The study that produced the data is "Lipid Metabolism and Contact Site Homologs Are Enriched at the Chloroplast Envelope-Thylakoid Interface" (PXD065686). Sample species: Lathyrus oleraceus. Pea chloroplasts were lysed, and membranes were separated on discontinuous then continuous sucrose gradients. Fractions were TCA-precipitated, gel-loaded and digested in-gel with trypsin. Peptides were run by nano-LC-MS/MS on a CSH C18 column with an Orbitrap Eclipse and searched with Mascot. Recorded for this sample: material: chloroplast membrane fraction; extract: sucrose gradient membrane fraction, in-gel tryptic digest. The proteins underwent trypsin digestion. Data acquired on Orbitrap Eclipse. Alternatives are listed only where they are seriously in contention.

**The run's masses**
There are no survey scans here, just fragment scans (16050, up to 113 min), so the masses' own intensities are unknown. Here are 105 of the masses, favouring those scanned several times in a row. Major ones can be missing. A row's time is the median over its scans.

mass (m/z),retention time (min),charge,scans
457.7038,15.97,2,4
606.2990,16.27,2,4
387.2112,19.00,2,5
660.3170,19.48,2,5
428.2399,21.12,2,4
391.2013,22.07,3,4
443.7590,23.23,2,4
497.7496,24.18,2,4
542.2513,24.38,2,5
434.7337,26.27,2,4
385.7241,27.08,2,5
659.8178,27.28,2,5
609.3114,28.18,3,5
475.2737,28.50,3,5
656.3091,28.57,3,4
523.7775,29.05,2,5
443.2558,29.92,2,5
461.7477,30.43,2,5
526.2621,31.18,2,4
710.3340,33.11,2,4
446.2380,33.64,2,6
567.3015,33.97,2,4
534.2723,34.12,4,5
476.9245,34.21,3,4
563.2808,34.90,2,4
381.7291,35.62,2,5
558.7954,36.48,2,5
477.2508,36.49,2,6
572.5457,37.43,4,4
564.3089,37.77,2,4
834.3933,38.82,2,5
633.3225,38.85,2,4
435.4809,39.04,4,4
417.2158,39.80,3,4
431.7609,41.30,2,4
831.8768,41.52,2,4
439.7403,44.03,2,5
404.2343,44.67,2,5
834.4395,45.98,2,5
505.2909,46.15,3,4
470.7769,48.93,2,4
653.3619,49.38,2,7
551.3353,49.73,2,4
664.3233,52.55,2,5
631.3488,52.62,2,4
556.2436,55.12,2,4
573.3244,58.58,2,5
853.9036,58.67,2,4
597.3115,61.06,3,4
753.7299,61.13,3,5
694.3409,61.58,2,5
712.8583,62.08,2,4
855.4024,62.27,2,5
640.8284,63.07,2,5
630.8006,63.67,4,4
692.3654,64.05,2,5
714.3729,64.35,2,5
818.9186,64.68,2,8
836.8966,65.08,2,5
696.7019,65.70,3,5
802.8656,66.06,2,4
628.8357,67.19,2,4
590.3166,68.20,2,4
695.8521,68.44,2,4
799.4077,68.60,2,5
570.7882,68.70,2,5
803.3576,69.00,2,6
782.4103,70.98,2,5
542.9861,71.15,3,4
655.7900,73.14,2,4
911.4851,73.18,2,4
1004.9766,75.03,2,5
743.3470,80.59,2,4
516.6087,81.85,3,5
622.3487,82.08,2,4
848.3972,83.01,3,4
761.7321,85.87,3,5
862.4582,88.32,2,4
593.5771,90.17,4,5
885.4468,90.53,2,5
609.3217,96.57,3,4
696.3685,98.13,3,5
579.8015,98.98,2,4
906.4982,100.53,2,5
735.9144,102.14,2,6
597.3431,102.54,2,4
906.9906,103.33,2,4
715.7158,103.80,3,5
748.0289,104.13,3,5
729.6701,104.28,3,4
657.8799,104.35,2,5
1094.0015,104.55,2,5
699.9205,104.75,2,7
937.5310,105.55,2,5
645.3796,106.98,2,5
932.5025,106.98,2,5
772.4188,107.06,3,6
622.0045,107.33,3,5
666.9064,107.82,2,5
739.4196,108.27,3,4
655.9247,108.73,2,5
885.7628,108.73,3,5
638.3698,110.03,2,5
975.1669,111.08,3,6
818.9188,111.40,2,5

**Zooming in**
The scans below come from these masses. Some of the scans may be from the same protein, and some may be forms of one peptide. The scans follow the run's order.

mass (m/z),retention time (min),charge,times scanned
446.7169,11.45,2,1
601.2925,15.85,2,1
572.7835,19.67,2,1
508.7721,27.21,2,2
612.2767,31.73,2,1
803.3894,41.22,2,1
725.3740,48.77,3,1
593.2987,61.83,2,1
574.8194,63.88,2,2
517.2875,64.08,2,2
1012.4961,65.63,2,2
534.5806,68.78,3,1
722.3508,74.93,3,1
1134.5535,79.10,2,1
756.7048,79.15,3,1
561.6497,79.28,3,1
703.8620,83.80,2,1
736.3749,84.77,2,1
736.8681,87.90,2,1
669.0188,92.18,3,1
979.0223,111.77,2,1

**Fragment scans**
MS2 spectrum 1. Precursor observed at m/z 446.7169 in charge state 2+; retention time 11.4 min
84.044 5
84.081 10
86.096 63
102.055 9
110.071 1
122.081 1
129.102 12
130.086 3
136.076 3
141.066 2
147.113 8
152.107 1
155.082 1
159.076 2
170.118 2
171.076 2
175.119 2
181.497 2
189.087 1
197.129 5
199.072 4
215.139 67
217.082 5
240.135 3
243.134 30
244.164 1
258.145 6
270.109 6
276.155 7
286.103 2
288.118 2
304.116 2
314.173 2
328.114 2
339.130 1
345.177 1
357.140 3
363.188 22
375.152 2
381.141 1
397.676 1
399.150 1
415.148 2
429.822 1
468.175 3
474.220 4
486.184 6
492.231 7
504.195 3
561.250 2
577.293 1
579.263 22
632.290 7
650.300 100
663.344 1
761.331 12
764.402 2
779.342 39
Labelled peaks: y6 at 650.300; a2 at 215.139; immonium L/I at 86.096; y7 at 779.342; b2 at 243.134; y5 at 579.263; y3 at 363.188; y7-H2O at 761.331; y1-H2O at 129.102; immonium K-NH3 at 84.081; immonium E at 102.055; y1 at 147.113; y2 at 276.155; y6-H2O at 632.290; y4 at 492.231; int EAS-H2O at 270.109; y2-H2O at 258.145; int SE at 217.082; immonium E-H2O at 84.044; y4-H2O at 474.220; int SE-H2O at 199.072; y1-NH3 at 130.086; int ASES at 375.152; int EAS at 288.118; int SES-H2O at 286.103; int SES at 304.116; int AS at 159.076; b3 at 314.173; int AS-H2O at 141.066; y5-H2O at 561.250; int SE-CO at 189.087; y3-H2O at 345.177
What it could be:
1. LEASESEK (0.99)

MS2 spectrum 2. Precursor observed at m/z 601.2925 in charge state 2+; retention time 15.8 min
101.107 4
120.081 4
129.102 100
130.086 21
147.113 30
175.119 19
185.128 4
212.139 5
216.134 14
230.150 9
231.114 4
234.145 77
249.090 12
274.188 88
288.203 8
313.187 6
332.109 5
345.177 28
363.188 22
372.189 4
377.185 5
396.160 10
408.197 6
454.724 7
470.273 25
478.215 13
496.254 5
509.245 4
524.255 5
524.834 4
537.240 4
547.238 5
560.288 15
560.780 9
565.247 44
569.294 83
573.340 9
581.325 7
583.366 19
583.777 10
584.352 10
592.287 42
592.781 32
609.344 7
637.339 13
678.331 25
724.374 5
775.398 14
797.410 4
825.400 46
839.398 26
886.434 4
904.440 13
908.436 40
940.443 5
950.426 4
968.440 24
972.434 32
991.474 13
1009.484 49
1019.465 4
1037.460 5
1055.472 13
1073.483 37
Labelled peaks: y1-H2O at 129.102; precursor-CH4SO 2+ at 569.294; y2 at 234.145; y9-CH4SO at 1009.484; y7 at 825.400; y5 at 565.247; precursor-H2O 2+ at 592.287; y8-CH4SO at 908.436; y9 at 1073.483; precursor-NH3 2+ at 592.781; y8 at 972.434; y1 at 147.113; y3-H2O at 345.177; b7 at 839.398; y6 at 678.331; b8 at 968.440; y3 at 363.188; y1-NH3 at 130.086; y2-H2O at 216.134; b7-CH4SO at 775.398; y4 at 478.215; b9-CH4SO at 991.474; b8-CH4SO at 904.440; b9 at 1055.472; b5 at 637.339; int TM[+15.9949] at 249.090; int TM[+15.9949]F at 396.160; b5-CH4SO at 573.340; b2 at 230.150; a5 at 609.344; b3-CH4SO at 313.187; int M[+15.9949]FI at 408.197; b9-H2O at 1037.460; b6 at 724.374; y5-H2O at 547.238; b4 at 524.255; int SDE at 332.109; a8 at 940.443; b2-H2O at 212.139; b3 at 377.185; b8-H2O at 950.426; a1 at 101.107; immonium F at 120.081; int TM[+15.9949]FI at 509.245; y9 2+ at 537.240
What it could be:
1. KTM[+15.9949]FISDESK (0.99)

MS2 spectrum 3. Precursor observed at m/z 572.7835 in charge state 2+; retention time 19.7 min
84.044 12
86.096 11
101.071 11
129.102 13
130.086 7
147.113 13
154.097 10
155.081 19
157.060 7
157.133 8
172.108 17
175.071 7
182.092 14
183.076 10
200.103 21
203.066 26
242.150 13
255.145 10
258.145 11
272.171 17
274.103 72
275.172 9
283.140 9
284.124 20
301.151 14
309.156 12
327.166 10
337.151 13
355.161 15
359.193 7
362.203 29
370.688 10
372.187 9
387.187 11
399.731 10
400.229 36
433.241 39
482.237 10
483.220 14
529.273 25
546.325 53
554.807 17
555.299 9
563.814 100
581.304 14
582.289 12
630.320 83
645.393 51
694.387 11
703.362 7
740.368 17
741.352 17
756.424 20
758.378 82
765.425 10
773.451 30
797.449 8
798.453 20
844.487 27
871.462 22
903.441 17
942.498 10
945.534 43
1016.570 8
Labelled peaks: y6 at 630.320; y7 at 758.378; b3 at 274.103; y4 at 400.229; b2 at 203.066; y5 at 529.273; y8 at 871.462; y7-NH3 at 741.352; y7-H2O at 740.368; y2 at 272.171; int EGAP at 355.161; immonium E-H2O at 84.044; immonium L/I at 86.096; b4 at 387.187; immonium Q at 101.071; y2-NH3 at 255.145; y9 at 942.498; y7-H2O 2+ at 370.688; a2 at 175.071; a4 at 359.193
What it could be:
1. SDALQTEGAPR (0.99)
Probably co-isolated: QATAQVLASQK/2 at m/z 572.82, with y1 at 147.113; b2 at 200.103; y2 at 275.172; b3 at 301.151; y3 at 362.203; b4 at 372.187; y4 at 433.241; y5 at 546.325; y6 at 645.393; y7 at 773.451; y8 at 844.487; y9 at 945.534; y10 at 1016.570

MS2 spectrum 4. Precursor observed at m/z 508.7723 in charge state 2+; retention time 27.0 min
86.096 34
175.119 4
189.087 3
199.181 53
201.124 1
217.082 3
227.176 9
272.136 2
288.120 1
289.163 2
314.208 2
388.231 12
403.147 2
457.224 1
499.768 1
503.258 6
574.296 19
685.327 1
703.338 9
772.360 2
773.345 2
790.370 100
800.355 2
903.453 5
Labelled peaks: y7 at 790.370; a2 at 199.181; immonium L/I at 86.096; y5 at 574.296; y3 at 388.231; y6 at 703.338; b2 at 227.176; y4 at 503.258; y8 at 903.453; y1 at 175.119; int SE at 217.082; int SE-CO at 189.087; y7-NH3 at 773.345; y7-H2O at 772.360; y2-NH3 at 272.136; int SEAD at 403.147; b3 at 314.208; y2 at 289.163; int SEA at 288.120; precursor-H2O 2+ at 499.768; y6-H2O at 685.327; int IS at 201.124
What it could be:
1. LISEADVNR (0.99)

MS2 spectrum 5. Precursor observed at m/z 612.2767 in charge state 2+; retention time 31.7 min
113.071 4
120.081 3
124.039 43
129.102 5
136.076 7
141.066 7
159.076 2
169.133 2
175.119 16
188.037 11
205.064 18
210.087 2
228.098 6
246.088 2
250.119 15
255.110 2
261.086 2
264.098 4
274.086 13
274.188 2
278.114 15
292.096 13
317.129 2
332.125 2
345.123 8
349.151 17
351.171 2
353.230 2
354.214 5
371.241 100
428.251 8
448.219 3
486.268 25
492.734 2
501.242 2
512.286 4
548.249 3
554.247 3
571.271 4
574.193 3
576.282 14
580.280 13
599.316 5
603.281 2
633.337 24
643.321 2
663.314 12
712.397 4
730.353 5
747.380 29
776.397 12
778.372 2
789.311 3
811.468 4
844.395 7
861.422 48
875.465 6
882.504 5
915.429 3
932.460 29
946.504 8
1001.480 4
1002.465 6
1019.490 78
Labelled peaks: y3 at 371.241; y9 at 1019.490; y7 at 861.422; y6 at 747.380; y8 at 932.460; y4 at 486.268; y5 at 633.337; b2 at 205.064; y1 at 175.119; b3-H2O at 274.086; precursor-CH4SO 2+ at 580.280; b3 at 292.096; b4-H2O at 345.123; y7-NH3 at 844.395; b2-CH4SO at 141.066; y9-NH3 at 1002.465; b3-CH4SO at 228.098; y3-NH3 at 354.214; y6-NH3 at 730.353; y9-H2O at 1001.480; a3 at 264.098; y8-NH3 at 915.429; b6-NH3 at 574.193; immonium F at 120.081; y9-H2O 2+ at 501.242; int SA at 159.076; y2 at 274.188; y3-H2O at 353.230
What it could be:
1. GM[+15.9949]SANNFDPVR (0.99)

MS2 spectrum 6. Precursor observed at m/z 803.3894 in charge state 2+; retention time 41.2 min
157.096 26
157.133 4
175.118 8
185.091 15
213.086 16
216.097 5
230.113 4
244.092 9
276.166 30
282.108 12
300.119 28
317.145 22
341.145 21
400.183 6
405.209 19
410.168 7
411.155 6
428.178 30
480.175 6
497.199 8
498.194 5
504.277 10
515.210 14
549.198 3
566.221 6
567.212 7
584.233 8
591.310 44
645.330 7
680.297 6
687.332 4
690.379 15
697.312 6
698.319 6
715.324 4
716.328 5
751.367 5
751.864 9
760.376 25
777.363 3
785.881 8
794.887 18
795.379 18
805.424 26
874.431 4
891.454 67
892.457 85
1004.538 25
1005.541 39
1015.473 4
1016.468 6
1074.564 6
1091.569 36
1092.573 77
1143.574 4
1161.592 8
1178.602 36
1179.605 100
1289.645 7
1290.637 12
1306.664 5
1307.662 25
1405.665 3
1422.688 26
Labelled peaks: y8 at 891.454; y5 at 591.310; y10 at 1091.569; y11 at 1178.602; b4 at 428.178; y2 at 276.166; b3 at 300.119; a2 at 157.096; y9 at 1004.538; int PDQ at 341.145; y3 at 405.209; int PD at 213.086; b2 at 185.091; y6 at 690.379; b5 at 515.210; b3-H2O at 282.108; y4 at 504.277; int DQ at 244.092; y14-NH3 2+ 13C at 751.864; b5-H2O at 497.199; b6-H2O at 584.233; y1 at 175.118; b4-H2O at 410.168; y12-NH3 at 1289.645; b7-H2O at 697.312; a4 at 400.183; b4-NH3 at 411.155; y14-NH3 2+ at 751.367; int QS at 216.097; y12 at 1306.664; a7 at 687.332; y8-NH3 at 874.431; b7 at 715.324; b10 at 1015.473
What it could be:
1. SPDQSSLSNVSVETR (0.99)

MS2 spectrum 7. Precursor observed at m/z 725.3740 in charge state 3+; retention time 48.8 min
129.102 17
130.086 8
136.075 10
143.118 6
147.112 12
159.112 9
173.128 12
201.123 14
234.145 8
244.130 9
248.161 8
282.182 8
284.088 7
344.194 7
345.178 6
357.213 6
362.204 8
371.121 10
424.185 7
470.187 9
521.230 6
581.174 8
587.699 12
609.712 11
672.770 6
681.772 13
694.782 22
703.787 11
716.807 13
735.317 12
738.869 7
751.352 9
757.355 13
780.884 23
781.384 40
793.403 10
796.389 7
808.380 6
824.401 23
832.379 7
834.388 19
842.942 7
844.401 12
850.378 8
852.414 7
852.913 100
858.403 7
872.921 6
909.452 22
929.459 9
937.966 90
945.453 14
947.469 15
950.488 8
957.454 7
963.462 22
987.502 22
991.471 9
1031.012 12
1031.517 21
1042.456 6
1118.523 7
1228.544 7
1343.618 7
Labelled peaks: y16 2+ at 852.913; y18 2+ at 937.966; y15 2+ at 824.401; y19 2+ at 987.502; y17 2+ at 909.452; y20 2+ 13C at 1031.517; y1-H2O at 129.102; b2 at 201.123; a2 at 173.128; y16-NH3 2+ at 844.401; y1 at 147.112; y20 2+ at 1031.012; y18-NH3 2+ at 929.459; y9 at 991.471; int SVG at 244.130; y3 at 362.204; b3-H2O at 282.182; y1-NH3 at 130.086; y2 at 234.145; y13 2+ at 738.869; y3-H2O at 344.194; y3-NH3 at 345.178; b4 at 357.213
What it could be:
1. LSVGLGGNSIERPTNTTDQSK (0.99)

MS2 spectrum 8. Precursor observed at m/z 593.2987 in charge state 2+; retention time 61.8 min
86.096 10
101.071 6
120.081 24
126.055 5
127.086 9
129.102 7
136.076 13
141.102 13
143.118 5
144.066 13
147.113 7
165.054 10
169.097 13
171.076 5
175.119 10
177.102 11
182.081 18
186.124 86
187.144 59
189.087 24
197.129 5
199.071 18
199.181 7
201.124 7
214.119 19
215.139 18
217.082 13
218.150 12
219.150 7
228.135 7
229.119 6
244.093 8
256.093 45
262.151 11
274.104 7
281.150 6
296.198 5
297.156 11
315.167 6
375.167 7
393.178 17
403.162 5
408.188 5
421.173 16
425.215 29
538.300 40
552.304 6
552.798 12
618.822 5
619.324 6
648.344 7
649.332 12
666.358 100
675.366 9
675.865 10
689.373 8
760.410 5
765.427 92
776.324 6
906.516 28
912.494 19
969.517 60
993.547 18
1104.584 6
Labelled peaks: y5 at 666.358; y6 at 765.427; y8 at 969.517; b3-H2O at 256.093; y4 at 538.300; y3 at 425.215; a2 at 189.087; immonium F at 120.081; y7 at 912.494; b2-H2O at 199.071; a4 at 393.178; b4 at 421.173; immonium Y at 136.076; b2 at 217.082; y5-NH3 at 649.332; y2 at 262.151; immonium L/I at 86.096; y1 at 175.119; y5-H2O at 648.344; b3 at 274.104; int VQ at 228.135; immonium Q at 101.071; y3-NH3 at 408.188; b4-H2O at 403.162
What it could be:
1. DTGFVQIYSR (0.99)

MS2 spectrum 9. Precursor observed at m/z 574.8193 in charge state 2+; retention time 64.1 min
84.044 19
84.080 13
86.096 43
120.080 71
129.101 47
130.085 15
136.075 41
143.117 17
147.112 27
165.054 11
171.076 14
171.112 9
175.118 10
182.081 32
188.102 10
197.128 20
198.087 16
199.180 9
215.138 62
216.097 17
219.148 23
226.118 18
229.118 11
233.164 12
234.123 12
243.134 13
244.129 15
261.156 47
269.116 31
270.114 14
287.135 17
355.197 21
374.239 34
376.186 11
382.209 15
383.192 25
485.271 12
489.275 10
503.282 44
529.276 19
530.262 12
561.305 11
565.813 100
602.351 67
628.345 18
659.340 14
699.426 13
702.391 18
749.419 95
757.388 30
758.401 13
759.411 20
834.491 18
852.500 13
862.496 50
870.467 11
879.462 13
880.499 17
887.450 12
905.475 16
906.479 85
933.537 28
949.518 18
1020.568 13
Labelled peaks: precursor-H2O 2+ at 565.813; y6 at 749.419; immonium F at 120.080; y5 at 602.351; int EL-CO at 215.138; y7 at 862.496; y1-H2O at 129.101; y2 at 261.156; y4 at 503.282; immonium L/I at 86.096; y3 at 374.239; b7-H2O at 757.388; y8 at 933.537; y1 at 147.112; b4-NH3 at 383.192; immonium E-H2O at 84.044; b5-H2O at 529.276; b6-H2O at 628.345; b3 at 287.135; b2 at 216.097; b2-H2O at 198.087; b4-H2O at 382.209; y2-NH3 at 244.129; y1-NH3 at 130.085; int EL at 243.134; y9 at 1020.568; immonium K-NH3 at 84.080; b5-NH3 at 530.262; y4-H2O at 485.271; b8-H2O at 870.467; int FVE at 376.186; int VE at 229.118; a2 at 188.102
What it could be:
1. QSALFVELNK (0.99)

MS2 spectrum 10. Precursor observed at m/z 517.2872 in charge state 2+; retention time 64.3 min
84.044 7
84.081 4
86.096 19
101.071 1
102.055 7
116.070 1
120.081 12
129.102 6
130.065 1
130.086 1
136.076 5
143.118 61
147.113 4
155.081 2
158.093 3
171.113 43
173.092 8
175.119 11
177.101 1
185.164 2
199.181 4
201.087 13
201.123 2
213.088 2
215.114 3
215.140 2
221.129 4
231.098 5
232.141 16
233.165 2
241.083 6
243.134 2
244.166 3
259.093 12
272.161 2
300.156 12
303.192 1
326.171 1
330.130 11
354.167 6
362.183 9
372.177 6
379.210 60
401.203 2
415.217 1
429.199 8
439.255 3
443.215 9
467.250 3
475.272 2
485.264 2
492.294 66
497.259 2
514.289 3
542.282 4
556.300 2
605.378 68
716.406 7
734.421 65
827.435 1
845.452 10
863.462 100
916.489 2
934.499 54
Labelled peaks: y7 at 863.462; y5 at 605.378; y4 at 492.294; y6 at 734.421; a2 at 143.118; y3 at 379.210; y8 at 934.499; b2 at 171.113; immonium L/I at 86.096; y2 at 232.141; int AE at 201.087; int EE at 259.093; b3 at 300.156; immonium F at 120.081; y1 at 175.119; int AEE at 330.130; y7-H2O at 845.452; int AEEL at 443.215; y3-NH3 at 362.183; int AE-CO at 173.092; b4 at 429.199; immonium E at 102.055; immonium E-H2O at 84.044; y6-H2O at 716.406; int EE-H2O at 241.083; int EEL at 372.177; int EEL-H2O at 354.167; int EE-CO at 231.098; b5 at 542.282; a5 at 514.289; y2-NH3 at 215.114; y1-NH3 at 158.093; a3 at 272.161; int EL at 243.134; y8-H2O at 916.489; int EELI at 485.264; int EL-CO at 215.140; y4-NH3 at 475.272; a4 at 401.203; y5 2+ at 303.192
What it could be:
1. VAEELIFGR (0.99)

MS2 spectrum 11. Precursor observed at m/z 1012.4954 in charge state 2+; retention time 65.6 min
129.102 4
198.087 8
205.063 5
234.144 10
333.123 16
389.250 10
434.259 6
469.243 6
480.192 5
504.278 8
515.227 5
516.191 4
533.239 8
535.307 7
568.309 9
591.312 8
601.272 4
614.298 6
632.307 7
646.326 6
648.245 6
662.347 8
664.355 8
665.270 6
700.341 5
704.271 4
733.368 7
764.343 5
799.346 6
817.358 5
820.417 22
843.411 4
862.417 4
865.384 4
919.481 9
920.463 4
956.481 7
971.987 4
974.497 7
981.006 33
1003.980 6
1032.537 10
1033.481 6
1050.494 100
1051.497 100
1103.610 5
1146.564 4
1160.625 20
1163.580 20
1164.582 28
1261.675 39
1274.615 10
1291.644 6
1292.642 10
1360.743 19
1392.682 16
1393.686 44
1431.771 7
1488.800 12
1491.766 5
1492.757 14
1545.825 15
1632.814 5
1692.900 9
Labelled peaks: y10 13C at 1051.497; y10 at 1050.494; y11 13C at 1164.582; y11 at 1163.580; y13 at 1392.682; y2 at 234.144; y12-NH3 at 1274.615; b7-CH4SO at 568.309; b3-H2O at 198.087; y6 at 664.355; b6 at 533.239; b8 at 733.368; b10 at 974.497; y5 at 535.307; b10-H2O at 956.481; b7 at 632.307; y4 at 434.259; b6-CH4SO at 469.243; y10-NH3 at 1033.481; b7-H2O at 614.298; precursor-NH3 2+ at 1003.980; y12 at 1291.644; y12 2+ at 646.326; b6-H2O at 515.227; y14 at 1491.766; b9-H2O at 843.411; int PSSDE at 516.191; y1-H2O at 129.102; y11-NH3 at 1146.564
What it could be:
1. GSALGM[+15.9949]VTQLPSSDETSISK (0.90)

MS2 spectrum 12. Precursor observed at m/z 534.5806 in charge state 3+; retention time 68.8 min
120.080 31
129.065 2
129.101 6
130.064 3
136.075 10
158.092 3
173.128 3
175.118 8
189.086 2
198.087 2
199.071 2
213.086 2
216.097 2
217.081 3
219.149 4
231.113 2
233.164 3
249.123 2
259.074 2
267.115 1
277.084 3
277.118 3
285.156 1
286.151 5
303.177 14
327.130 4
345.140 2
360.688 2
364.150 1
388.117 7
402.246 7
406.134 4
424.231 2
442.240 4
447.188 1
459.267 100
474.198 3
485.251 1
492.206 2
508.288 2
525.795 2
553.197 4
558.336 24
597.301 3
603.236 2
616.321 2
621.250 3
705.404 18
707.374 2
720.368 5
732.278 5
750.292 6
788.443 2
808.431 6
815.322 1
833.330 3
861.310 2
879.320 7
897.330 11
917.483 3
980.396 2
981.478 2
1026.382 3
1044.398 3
Labelled peaks: y5 at 459.267; immonium F at 120.080; y6 at 558.336; y7 at 705.404; y3 at 303.177; b8 at 897.330; y1 at 175.118; y4 at 402.246; b8-H2O at 879.320; b7 at 750.292; y3-NH3 at 286.151; b7-H2O at 732.278; b4-H2O at 327.130; int FEEM[+15.9949] at 553.197; y5-NH3 at 442.240; b8-CH4SO at 833.330; b9 at 1044.398; b9-H2O at 1026.382; int EM[+15.9949] at 277.084; int EF at 277.118; y1-NH3 at 158.092; b5-H2O at 474.198; b6 at 621.250; y9-CH4SO at 917.483; int SE at 217.081; b9-CH4SO at 980.396; y8-CH4SO at 788.443; int EF-CO at 249.123; b6-H2O at 603.236; b3-H2O at 198.087; int SE-H2O at 199.071; b2 at 129.065; y9 at 981.478; b3 at 216.097; b5 at 492.206; b4 at 345.140; int EM[+15.9949]-H2O at 259.074; int SE-CO at 189.086; int SEF at 364.150; int GVGA at 285.156
What it could be:
1. AGSEFEEM[+15.9949]FVGVGAR (0.99)

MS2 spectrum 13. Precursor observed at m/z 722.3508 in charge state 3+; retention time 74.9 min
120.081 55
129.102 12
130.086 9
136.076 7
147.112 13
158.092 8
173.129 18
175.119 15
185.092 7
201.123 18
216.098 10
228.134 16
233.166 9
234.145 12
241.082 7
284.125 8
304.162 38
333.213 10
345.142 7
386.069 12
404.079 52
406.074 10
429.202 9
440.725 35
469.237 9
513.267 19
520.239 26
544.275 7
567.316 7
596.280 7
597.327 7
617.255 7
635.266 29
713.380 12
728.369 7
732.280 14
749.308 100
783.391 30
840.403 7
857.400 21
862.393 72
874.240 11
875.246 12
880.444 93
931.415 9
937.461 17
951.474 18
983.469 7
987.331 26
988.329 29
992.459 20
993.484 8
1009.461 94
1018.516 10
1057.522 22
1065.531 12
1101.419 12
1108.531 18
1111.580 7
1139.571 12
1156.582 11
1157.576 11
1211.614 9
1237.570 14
Labelled peaks: y6 at 749.308; y8 at 1009.461; y7 at 862.393; immonium F at 120.081; y2 at 304.162; b8-NH3 at 783.391; y5 at 635.266; y4 at 520.239; b10 at 1057.522; int PSSLQ at 513.267; y9 at 1108.531; a2 at 173.129; b2 at 201.123; int LN at 228.134; y1 at 175.119; y6-NH3 at 732.280; y10 at 1237.570; b11-NH3 at 1139.571; b7 at 713.380; b11 13C at 1157.576; b11 at 1156.582; int QS at 216.098; y1-NH3 at 158.092; int SQE at 345.142; y5-H2O at 617.255; b6-H2O at 567.316; int SP at 185.092
What it could be:
1. LSPSSLQSQEVFLNDTDER (0.99)

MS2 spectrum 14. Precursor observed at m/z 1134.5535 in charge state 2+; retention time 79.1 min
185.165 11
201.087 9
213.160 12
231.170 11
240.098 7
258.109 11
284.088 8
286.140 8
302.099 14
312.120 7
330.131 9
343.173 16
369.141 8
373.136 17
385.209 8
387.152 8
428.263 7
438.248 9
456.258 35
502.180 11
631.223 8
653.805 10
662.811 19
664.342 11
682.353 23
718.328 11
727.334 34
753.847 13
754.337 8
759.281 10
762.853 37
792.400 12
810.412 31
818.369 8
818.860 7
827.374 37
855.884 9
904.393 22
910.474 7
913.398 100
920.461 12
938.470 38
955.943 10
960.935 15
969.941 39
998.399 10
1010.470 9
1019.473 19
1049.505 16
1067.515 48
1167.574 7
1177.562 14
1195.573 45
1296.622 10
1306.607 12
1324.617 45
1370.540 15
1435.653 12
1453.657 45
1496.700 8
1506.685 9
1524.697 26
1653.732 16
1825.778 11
Labelled peaks: b16 2+ at 913.398; b9 at 1067.515; b11 at 1324.617; b12 at 1453.657; b10 at 1195.573; b17 2+ at 969.941; b8 at 938.470; b14 2+ at 827.374; b13 2+ at 762.853; b4 at 456.258; b12 2+ at 727.334; b7 at 810.412; b13 at 1524.697; b6 at 682.353; b16-H2O 2+ at 904.393; b11 2+ at 662.811; b18 2+ at 1019.473; int AEGD at 373.136; b14 at 1653.732; b9-H2O at 1049.505; b3 at 343.173; b17-H2O 2+ at 960.935; b10-H2O at 1177.562; int EGD at 302.099; b13-H2O 2+ at 753.847; b8-H2O at 920.461; b7-H2O at 792.400; b11-H2O at 1306.607; b12-H2O at 1435.653; y2-H2O at 213.160; int EQ at 258.109; y2 at 231.170; b6-H2O at 664.342; b16 at 1825.778; b12-H2O 2+ at 718.328; b11-H2O 2+ at 653.805; a11 at 1296.622; int EA at 201.087; b18-H2O 2+ at 1010.470; b4-H2O at 438.248; b15 2+ at 855.884; int EEA at 330.131; b13-H2O at 1506.685; b13-NH3 2+ at 754.337; int EQE at 387.152; int GDL at 286.140; b14-H2O 2+ at 818.369; int EGD-H2O at 284.088; int GDLV at 385.209; int EQE-H2O at 369.141; a13 at 1496.700; int EQ-H2O at 240.098; int EEA-H2O at 312.120; a8 at 910.474; a10 at 1167.574; a4 at 428.263; b14-NH3 2+ at 818.860
What it could be:
1. EGRLPEQQEQEEAEGDLVLV (0.99)

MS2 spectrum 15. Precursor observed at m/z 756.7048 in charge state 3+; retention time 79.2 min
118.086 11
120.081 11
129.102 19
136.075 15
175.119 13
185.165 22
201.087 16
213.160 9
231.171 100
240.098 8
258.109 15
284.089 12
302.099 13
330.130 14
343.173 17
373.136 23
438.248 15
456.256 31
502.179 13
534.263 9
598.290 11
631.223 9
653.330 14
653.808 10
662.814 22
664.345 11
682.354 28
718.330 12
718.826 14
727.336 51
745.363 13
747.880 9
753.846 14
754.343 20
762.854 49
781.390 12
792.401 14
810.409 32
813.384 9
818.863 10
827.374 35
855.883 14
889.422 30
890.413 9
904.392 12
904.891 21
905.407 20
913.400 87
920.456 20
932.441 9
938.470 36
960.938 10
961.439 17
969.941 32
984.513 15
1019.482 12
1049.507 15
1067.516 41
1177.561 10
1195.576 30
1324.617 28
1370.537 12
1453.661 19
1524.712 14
The same neutral mass as scan 14, in a different charge state and at about the same time. Recurring here: scan 14's b13, b13 2+, b14 2+, b15 2+, b16 2+, b17 2+, b18 2+ and y2.
Labelled peaks: y2 at 231.171; b16 2+ at 913.400; b12 2+ at 727.336; b13 2+ at 762.854; b9 at 1067.516; b8 at 938.470; b14 2+ at 827.374; b17 2+ at 969.941; b7 at 810.409; b4 at 456.256; b10 at 1195.576; b11 at 1324.617; b6 at 682.354; int AEGD at 373.136; b11 2+ at 662.814; b16-NH3 2+ at 904.891; b8-H2O at 920.456; b13-NH3 2+ at 754.343; b12 at 1453.661; b17-NH3 2+ at 961.439; b3 at 343.173; int EA at 201.087; int EQ at 258.109; b9-H2O at 1049.507; b4-H2O at 438.248; b15 2+ at 855.883; b13-H2O 2+ at 753.846; b13 at 1524.712; b7-H2O at 792.401; b12-NH3 2+ at 718.826; int EEA at 330.130; int EGD at 302.099; b16-H2O 2+ at 904.392; int EGD-H2O at 284.089; b12-H2O 2+ at 718.330; b18 2+ at 1019.482; y1 at 118.086; b10 2+ at 598.290; b6-H2O at 664.345; b14-NH3 2+ at 818.863; b17-H2O 2+ at 960.938; b11-H2O 2+ at 653.808; b10-H2O at 1177.561; y2-H2O at 213.160; b9 2+ at 534.263; int EQ-H2O at 240.098
What it could be:
1. EGRLPEQQEQEEAEGDLVLV (0.99)

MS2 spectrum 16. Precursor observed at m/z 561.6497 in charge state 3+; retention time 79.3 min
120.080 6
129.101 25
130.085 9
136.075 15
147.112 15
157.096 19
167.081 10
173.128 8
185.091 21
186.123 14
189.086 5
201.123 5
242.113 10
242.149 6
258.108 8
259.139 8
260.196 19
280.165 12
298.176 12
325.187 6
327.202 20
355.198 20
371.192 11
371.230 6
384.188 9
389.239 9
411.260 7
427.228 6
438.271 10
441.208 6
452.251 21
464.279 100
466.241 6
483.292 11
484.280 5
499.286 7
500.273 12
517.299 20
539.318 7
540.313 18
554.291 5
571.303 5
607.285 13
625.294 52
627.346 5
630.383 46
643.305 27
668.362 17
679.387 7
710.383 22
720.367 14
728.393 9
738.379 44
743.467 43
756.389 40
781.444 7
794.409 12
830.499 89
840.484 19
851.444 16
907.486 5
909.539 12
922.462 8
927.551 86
Labelled peaks: y8 2+ at 464.279; y7 at 830.499; y8 at 927.551; b7-H2O at 625.294; y5 at 630.383; b8-H2O at 738.379; y6 at 743.467; b8 at 756.389; b7 at 643.305; y1-H2O at 129.101; int PS at 185.091; int PSGIP at 452.251; int PSGI at 355.198; y4 at 517.299; y2 at 260.196; int PS-CO at 157.096; int PSLLQE at 668.362; y1 at 147.112; int GK at 186.123; y8-H2O at 909.539; int IPS-H2O at 280.165; y4-NH3 at 500.273; int IPS at 298.176; int LQE at 371.192; int PS-H2O at 167.081; int PSG at 242.113; y3 at 389.239; b4-H2O at 384.188; y1-NH3 at 130.085; a8 at 728.393; int SL-CO at 173.128; int QE at 258.108; b10-H2O at 922.462; y4-H2O at 499.286; int PSLLQ at 539.318; int IPSL at 411.260; y3-H2O at 371.230; int LQ at 242.149; b9 2+ at 427.228; a2 at 189.086; int LLQE at 484.280; int SL at 201.123
What it could be:
1. ESGKPSGIPSLLQELK (0.99)

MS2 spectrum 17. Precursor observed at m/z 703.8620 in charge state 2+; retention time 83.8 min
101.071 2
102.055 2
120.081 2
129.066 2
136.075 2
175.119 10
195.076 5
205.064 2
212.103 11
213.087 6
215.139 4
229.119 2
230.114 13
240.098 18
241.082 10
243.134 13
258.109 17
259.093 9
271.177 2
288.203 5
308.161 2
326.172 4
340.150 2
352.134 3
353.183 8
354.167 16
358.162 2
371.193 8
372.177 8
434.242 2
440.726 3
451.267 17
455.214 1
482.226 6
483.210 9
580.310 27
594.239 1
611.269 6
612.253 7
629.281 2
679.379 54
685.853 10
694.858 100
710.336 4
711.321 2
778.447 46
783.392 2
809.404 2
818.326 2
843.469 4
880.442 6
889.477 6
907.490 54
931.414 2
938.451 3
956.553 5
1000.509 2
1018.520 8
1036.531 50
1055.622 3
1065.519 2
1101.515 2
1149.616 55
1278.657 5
Labelled peaks: precursor-H2O 2+ at 694.858; y9 at 1149.616; y7 at 907.490; y5 at 679.379; y8 at 1036.531; y6 at 778.447; y4 at 580.310; b2-H2O at 240.098; b2 at 258.109; y3 at 451.267; b3-NH3 at 354.167; a2 at 230.114; int EL at 243.134; y1 at 175.119; b2-NH3 at 241.082; b4-NH3 at 483.210; int EE at 259.093; int ELE at 372.177; y8-H2O at 1018.520; b3 at 371.193; b3-H2O at 353.183; b5-NH3 at 612.253; b4-H2O at 482.226; b5-H2O at 611.269; y7-H2O at 889.477; y10 at 1278.657; y2 at 288.203; b6-H2O at 710.336; int EL-CO at 215.139; b8-H2O at 938.451; b6-NH3 at 711.321; y3-NH3 at 434.242; immonium E at 102.055; y2-NH3 at 271.177; int EEV at 358.162; int EEV-H2O at 340.150; immonium Y at 136.075; int EV at 229.119; b7-H2O at 809.404; b9-H2O at 1101.515; a1 at 101.071; b5 at 629.281
What it could be:
1. QELEEVVEYLR (0.99)

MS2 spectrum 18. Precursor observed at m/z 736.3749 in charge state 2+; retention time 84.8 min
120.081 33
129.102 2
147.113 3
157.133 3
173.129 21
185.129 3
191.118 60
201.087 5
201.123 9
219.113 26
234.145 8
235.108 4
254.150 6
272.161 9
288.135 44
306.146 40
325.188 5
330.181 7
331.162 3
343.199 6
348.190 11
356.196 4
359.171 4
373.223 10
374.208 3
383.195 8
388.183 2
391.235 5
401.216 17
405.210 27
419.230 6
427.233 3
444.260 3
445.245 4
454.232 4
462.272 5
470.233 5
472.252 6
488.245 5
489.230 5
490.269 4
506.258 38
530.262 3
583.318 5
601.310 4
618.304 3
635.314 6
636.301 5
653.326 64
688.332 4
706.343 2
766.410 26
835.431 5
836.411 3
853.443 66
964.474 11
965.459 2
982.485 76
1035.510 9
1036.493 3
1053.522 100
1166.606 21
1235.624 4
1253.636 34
Labelled peaks: y10 at 1053.522; y9 at 982.485; y8 at 853.443; y6 at 653.326; a2 at 191.118; b3-H2O at 288.135; b3 at 306.146; y5 at 506.258; y12 at 1253.636; immonium F at 120.081; y4 at 405.210; b2 at 219.113; y7 at 766.410; int SL-CO at 173.129; y11 at 1166.606; b4-H2O at 401.216; y9-H2O at 964.474; y3 at 348.190; y10-H2O at 1035.510; int SLA at 272.161; int SL at 201.123; y2 at 234.145; y3-H2O at 330.181; b5-H2O at 472.252; int SLA-H2O at 254.150; b4 at 419.230; y6-H2O at 635.314; y5-H2O at 488.245; y6-NH3 at 636.301; y8-H2O at 835.431; a4 at 391.235; y5-NH3 at 489.230; a5 at 462.272; int AE at 201.087; y12-H2O at 1235.624; b7-H2O at 688.332; int FS at 235.108; b5 at 490.269; y10-NH3 at 1036.493; y8-NH3 at 836.411; int LA at 185.129; int LA-CO at 157.133; y1 at 147.113; y3-NH3 at 331.162; y1-H2O at 129.102; b7 at 706.343; y4-NH3 at 388.183; y9-NH3 at 965.459
What it could be:
1. AFSLAESIFTGNSK (0.99)

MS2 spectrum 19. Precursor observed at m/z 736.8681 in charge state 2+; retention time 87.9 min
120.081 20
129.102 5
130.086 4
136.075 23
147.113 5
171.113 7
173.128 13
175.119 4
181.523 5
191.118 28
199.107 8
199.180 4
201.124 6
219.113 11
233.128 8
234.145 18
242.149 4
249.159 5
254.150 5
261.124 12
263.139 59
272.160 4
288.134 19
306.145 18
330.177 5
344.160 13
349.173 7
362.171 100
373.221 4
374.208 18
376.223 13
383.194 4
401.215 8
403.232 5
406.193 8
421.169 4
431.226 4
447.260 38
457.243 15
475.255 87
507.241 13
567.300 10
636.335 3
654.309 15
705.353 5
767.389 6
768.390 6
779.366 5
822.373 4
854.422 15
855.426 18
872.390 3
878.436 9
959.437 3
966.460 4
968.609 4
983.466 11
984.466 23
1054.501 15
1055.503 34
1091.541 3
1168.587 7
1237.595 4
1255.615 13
Compared with scan 18, this peptide measures about 0.99 Da heavier. The peaks in common include scan 18's b2, b3, y1 and y2. Moved by the same mass: that scan's y3 to 349.173, y4 to 406.193, y5 to 507.241, y6 to 654.309, y7 to 767.389.
Labelled peaks: a2 at 191.118; immonium F at 120.081; b3-H2O at 288.134; y2 at 234.145; b3 at 306.145; y10 at 1054.501; y6 at 654.309; y8 at 854.422; y5 at 507.241; y9 at 983.466; b2 at 219.113; b4-H2O at 401.215; y4 at 406.193; y3 at 349.173; y7 at 767.389; y1 at 147.113; y1-H2O at 129.102; int SLA-H2O at 254.150; int FTGN[+0.9840] at 421.169; int SLA at 272.160; y1-NH3 at 130.086; y12-NH3 at 1237.595
What it could be:
1. AFSLAESIFTGN[+0.9840]SK (0.99)

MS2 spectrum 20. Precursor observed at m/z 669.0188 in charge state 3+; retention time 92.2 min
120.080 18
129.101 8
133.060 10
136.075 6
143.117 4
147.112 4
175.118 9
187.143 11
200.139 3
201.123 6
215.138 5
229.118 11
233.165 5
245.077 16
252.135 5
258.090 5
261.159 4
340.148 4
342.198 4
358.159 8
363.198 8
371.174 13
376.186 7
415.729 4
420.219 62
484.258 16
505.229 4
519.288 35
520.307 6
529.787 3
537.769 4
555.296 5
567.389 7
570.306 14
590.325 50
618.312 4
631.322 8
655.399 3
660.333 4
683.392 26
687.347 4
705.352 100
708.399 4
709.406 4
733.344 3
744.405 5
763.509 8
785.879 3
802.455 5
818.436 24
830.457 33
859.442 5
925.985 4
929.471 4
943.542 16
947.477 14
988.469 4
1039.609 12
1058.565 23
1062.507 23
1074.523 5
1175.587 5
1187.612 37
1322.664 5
Labelled peaks: y7 at 705.352; y4 at 420.219; y6 at 590.325; b10 at 1187.612; y5 at 519.288; b7 at 830.457; b6 at 683.392; y8 at 818.436; y10 at 1062.507; b9 at 1058.565; immonium F at 120.080; int PC[+57.0215]II at 484.258; b8 at 943.542; int DE at 245.077; b5 at 570.306; y9 at 947.477; int PC[+57.0215]I at 371.174; b4 2+ at 229.118; y1 at 175.118; y3 at 363.198; int IDE at 358.159; int PC[+57.0215]IIF at 631.322; int FID at 376.186; int IF-CO at 233.165; y12 at 1322.664; y11 at 1175.587; int PC[+57.0215] at 258.090; y9-H2O at 929.471; int IF at 261.159; int IDE-H2O at 340.148; b6 2+ at 342.198; int FIDE at 505.229; b7 2+ at 415.729; y7-H2O at 687.347; a6 at 655.399; b9 2+ at 529.787; b2 at 200.139
What it could be:
1. KAPC[+57.0215]IIFIDEIDAVGSTR (0.99)

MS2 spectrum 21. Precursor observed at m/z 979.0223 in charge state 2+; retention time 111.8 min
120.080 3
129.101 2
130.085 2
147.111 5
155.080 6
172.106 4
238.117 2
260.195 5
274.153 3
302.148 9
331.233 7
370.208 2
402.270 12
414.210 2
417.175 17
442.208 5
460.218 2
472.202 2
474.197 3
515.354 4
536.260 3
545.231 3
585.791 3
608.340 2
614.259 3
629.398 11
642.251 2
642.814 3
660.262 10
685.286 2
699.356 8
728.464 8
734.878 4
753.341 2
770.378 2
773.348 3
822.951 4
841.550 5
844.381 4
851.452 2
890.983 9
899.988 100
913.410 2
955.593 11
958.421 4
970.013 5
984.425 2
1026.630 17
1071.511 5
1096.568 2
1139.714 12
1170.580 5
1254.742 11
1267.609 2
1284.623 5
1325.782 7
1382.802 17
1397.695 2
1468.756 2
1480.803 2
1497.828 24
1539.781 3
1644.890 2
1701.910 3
Labelled peaks: y18 2+ at 899.988; y15 at 1497.828; y10 at 1026.630; int PGFN[+0.9840] at 417.175; y14 at 1382.802; y11 at 1139.714; y4 at 402.270; y9 at 955.593; y6 at 629.398; y12 at 1254.742; y18-H2O 2+ at 890.983; int PGF at 302.148; y7 at 728.464; y13 at 1325.782; y3 at 331.233; int PG at 155.080; y2 at 260.195; precursor-H2O 2+ at 970.013; b5-H2O at 442.208; y8 at 841.550; y1 at 147.111; y16 2+ at 822.951; y5 at 515.354; y17 at 1701.910; int PGFN[+0.9840]GA at 545.231; immonium F at 120.080; b7-H2O at 614.259; int PGFN[+0.9840]G at 474.197; y1-H2O at 129.101; y1-NH3 at 130.085; b10-H2O at 913.410; y17 2+ at 851.452; b5 at 460.218; y15-NH3 at 1480.803; int NIAA at 370.208; y16 at 1644.890; b8-H2O at 685.286; b3-H2O at 238.117
What it could be:
1. GTPGFN[+0.9840]GADLANLVNIAAIK (0.99)

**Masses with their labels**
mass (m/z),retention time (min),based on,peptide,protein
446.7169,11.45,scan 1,LEASESEK,ftsh11
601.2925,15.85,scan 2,KTM[+15.9949]FISDESK,ftsh11
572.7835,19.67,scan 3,SDALQTEGAPR,SPP
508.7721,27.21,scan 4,LISEADVNR,ftsh11
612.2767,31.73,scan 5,GM[+15.9949]SANNFDPVR,Lipocalin/cytosolic fatty-acid binding domain-containing protein (A0A9D4YAG4)
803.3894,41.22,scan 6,SPDQSSLSNVSVETR,Transmembrane protein (A0A9D4WZ66)
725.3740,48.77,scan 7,LSVGLGGNSIERPTNTTDQSK,SPP
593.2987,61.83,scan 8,DTGFVQIYSR,Lipocalin/cytosolic fatty-acid binding domain-containing protein (A0A9D4YAG4)
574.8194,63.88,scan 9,QSALFVELNK,ftsh11
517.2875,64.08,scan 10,VAEELIFGR,ftsh11
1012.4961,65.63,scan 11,GSALGM[+15.9949]VTQLPSSDETSISK,ftsh11
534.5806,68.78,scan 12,AGSEFEEM[+15.9949]FVGVGAR,ftsh11
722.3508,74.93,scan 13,LSPSSLQSQEVFLNDTDER,SPP
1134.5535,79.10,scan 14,EGRLPEQQEQEEAEGDLVLV,ftsh11
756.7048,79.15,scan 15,EGRLPEQQEQEEAEGDLVLV,ftsh11
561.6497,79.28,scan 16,ESGKPSGIPSLLQELK,ftsh11
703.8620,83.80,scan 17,QELEEVVEYLR,ftsh11
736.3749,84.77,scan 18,AFSLAESIFTGNSK,rpl32
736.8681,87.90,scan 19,AFSLAESIFTGN[+0.9840]SK,rpl32
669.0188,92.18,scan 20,KAPC[+57.0215]IIFIDEIDAVGSTR,ftsh11
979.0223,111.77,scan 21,GTPGFN[+0.9840]GADLANLVNIAAIK,ftsh11

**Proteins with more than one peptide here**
- Scans 1, 2, 4, 9, 10, 11, 12, 14, 15, 16, 17, 20 and 21: 12 peptides of Ftsh-like protease (ftsh11, Q6A167). These scans cover residues 105-112, 157-165, 171-180, 223-238, 350-360, 405-419, 431-448, 536-555, 583-592, 624-643, 658-666 and 767-786 of its 786 residues.
- Scans 3, 7 and 13: 3 peptides of Stromal processing peptidase, chloroplastic (SPP, Q40983). These scans cover residues 425-445, 985-1003 and 1042-1052 of its 1257 residues.
- Scans 5 and 8: 2 peptides of Lipocalin/cytosolic fatty-acid binding domain-containing protein (KIW84_020379, A0A9D4YAG4). These scans cover residues 105-115 and 234-243 of its 331 residues.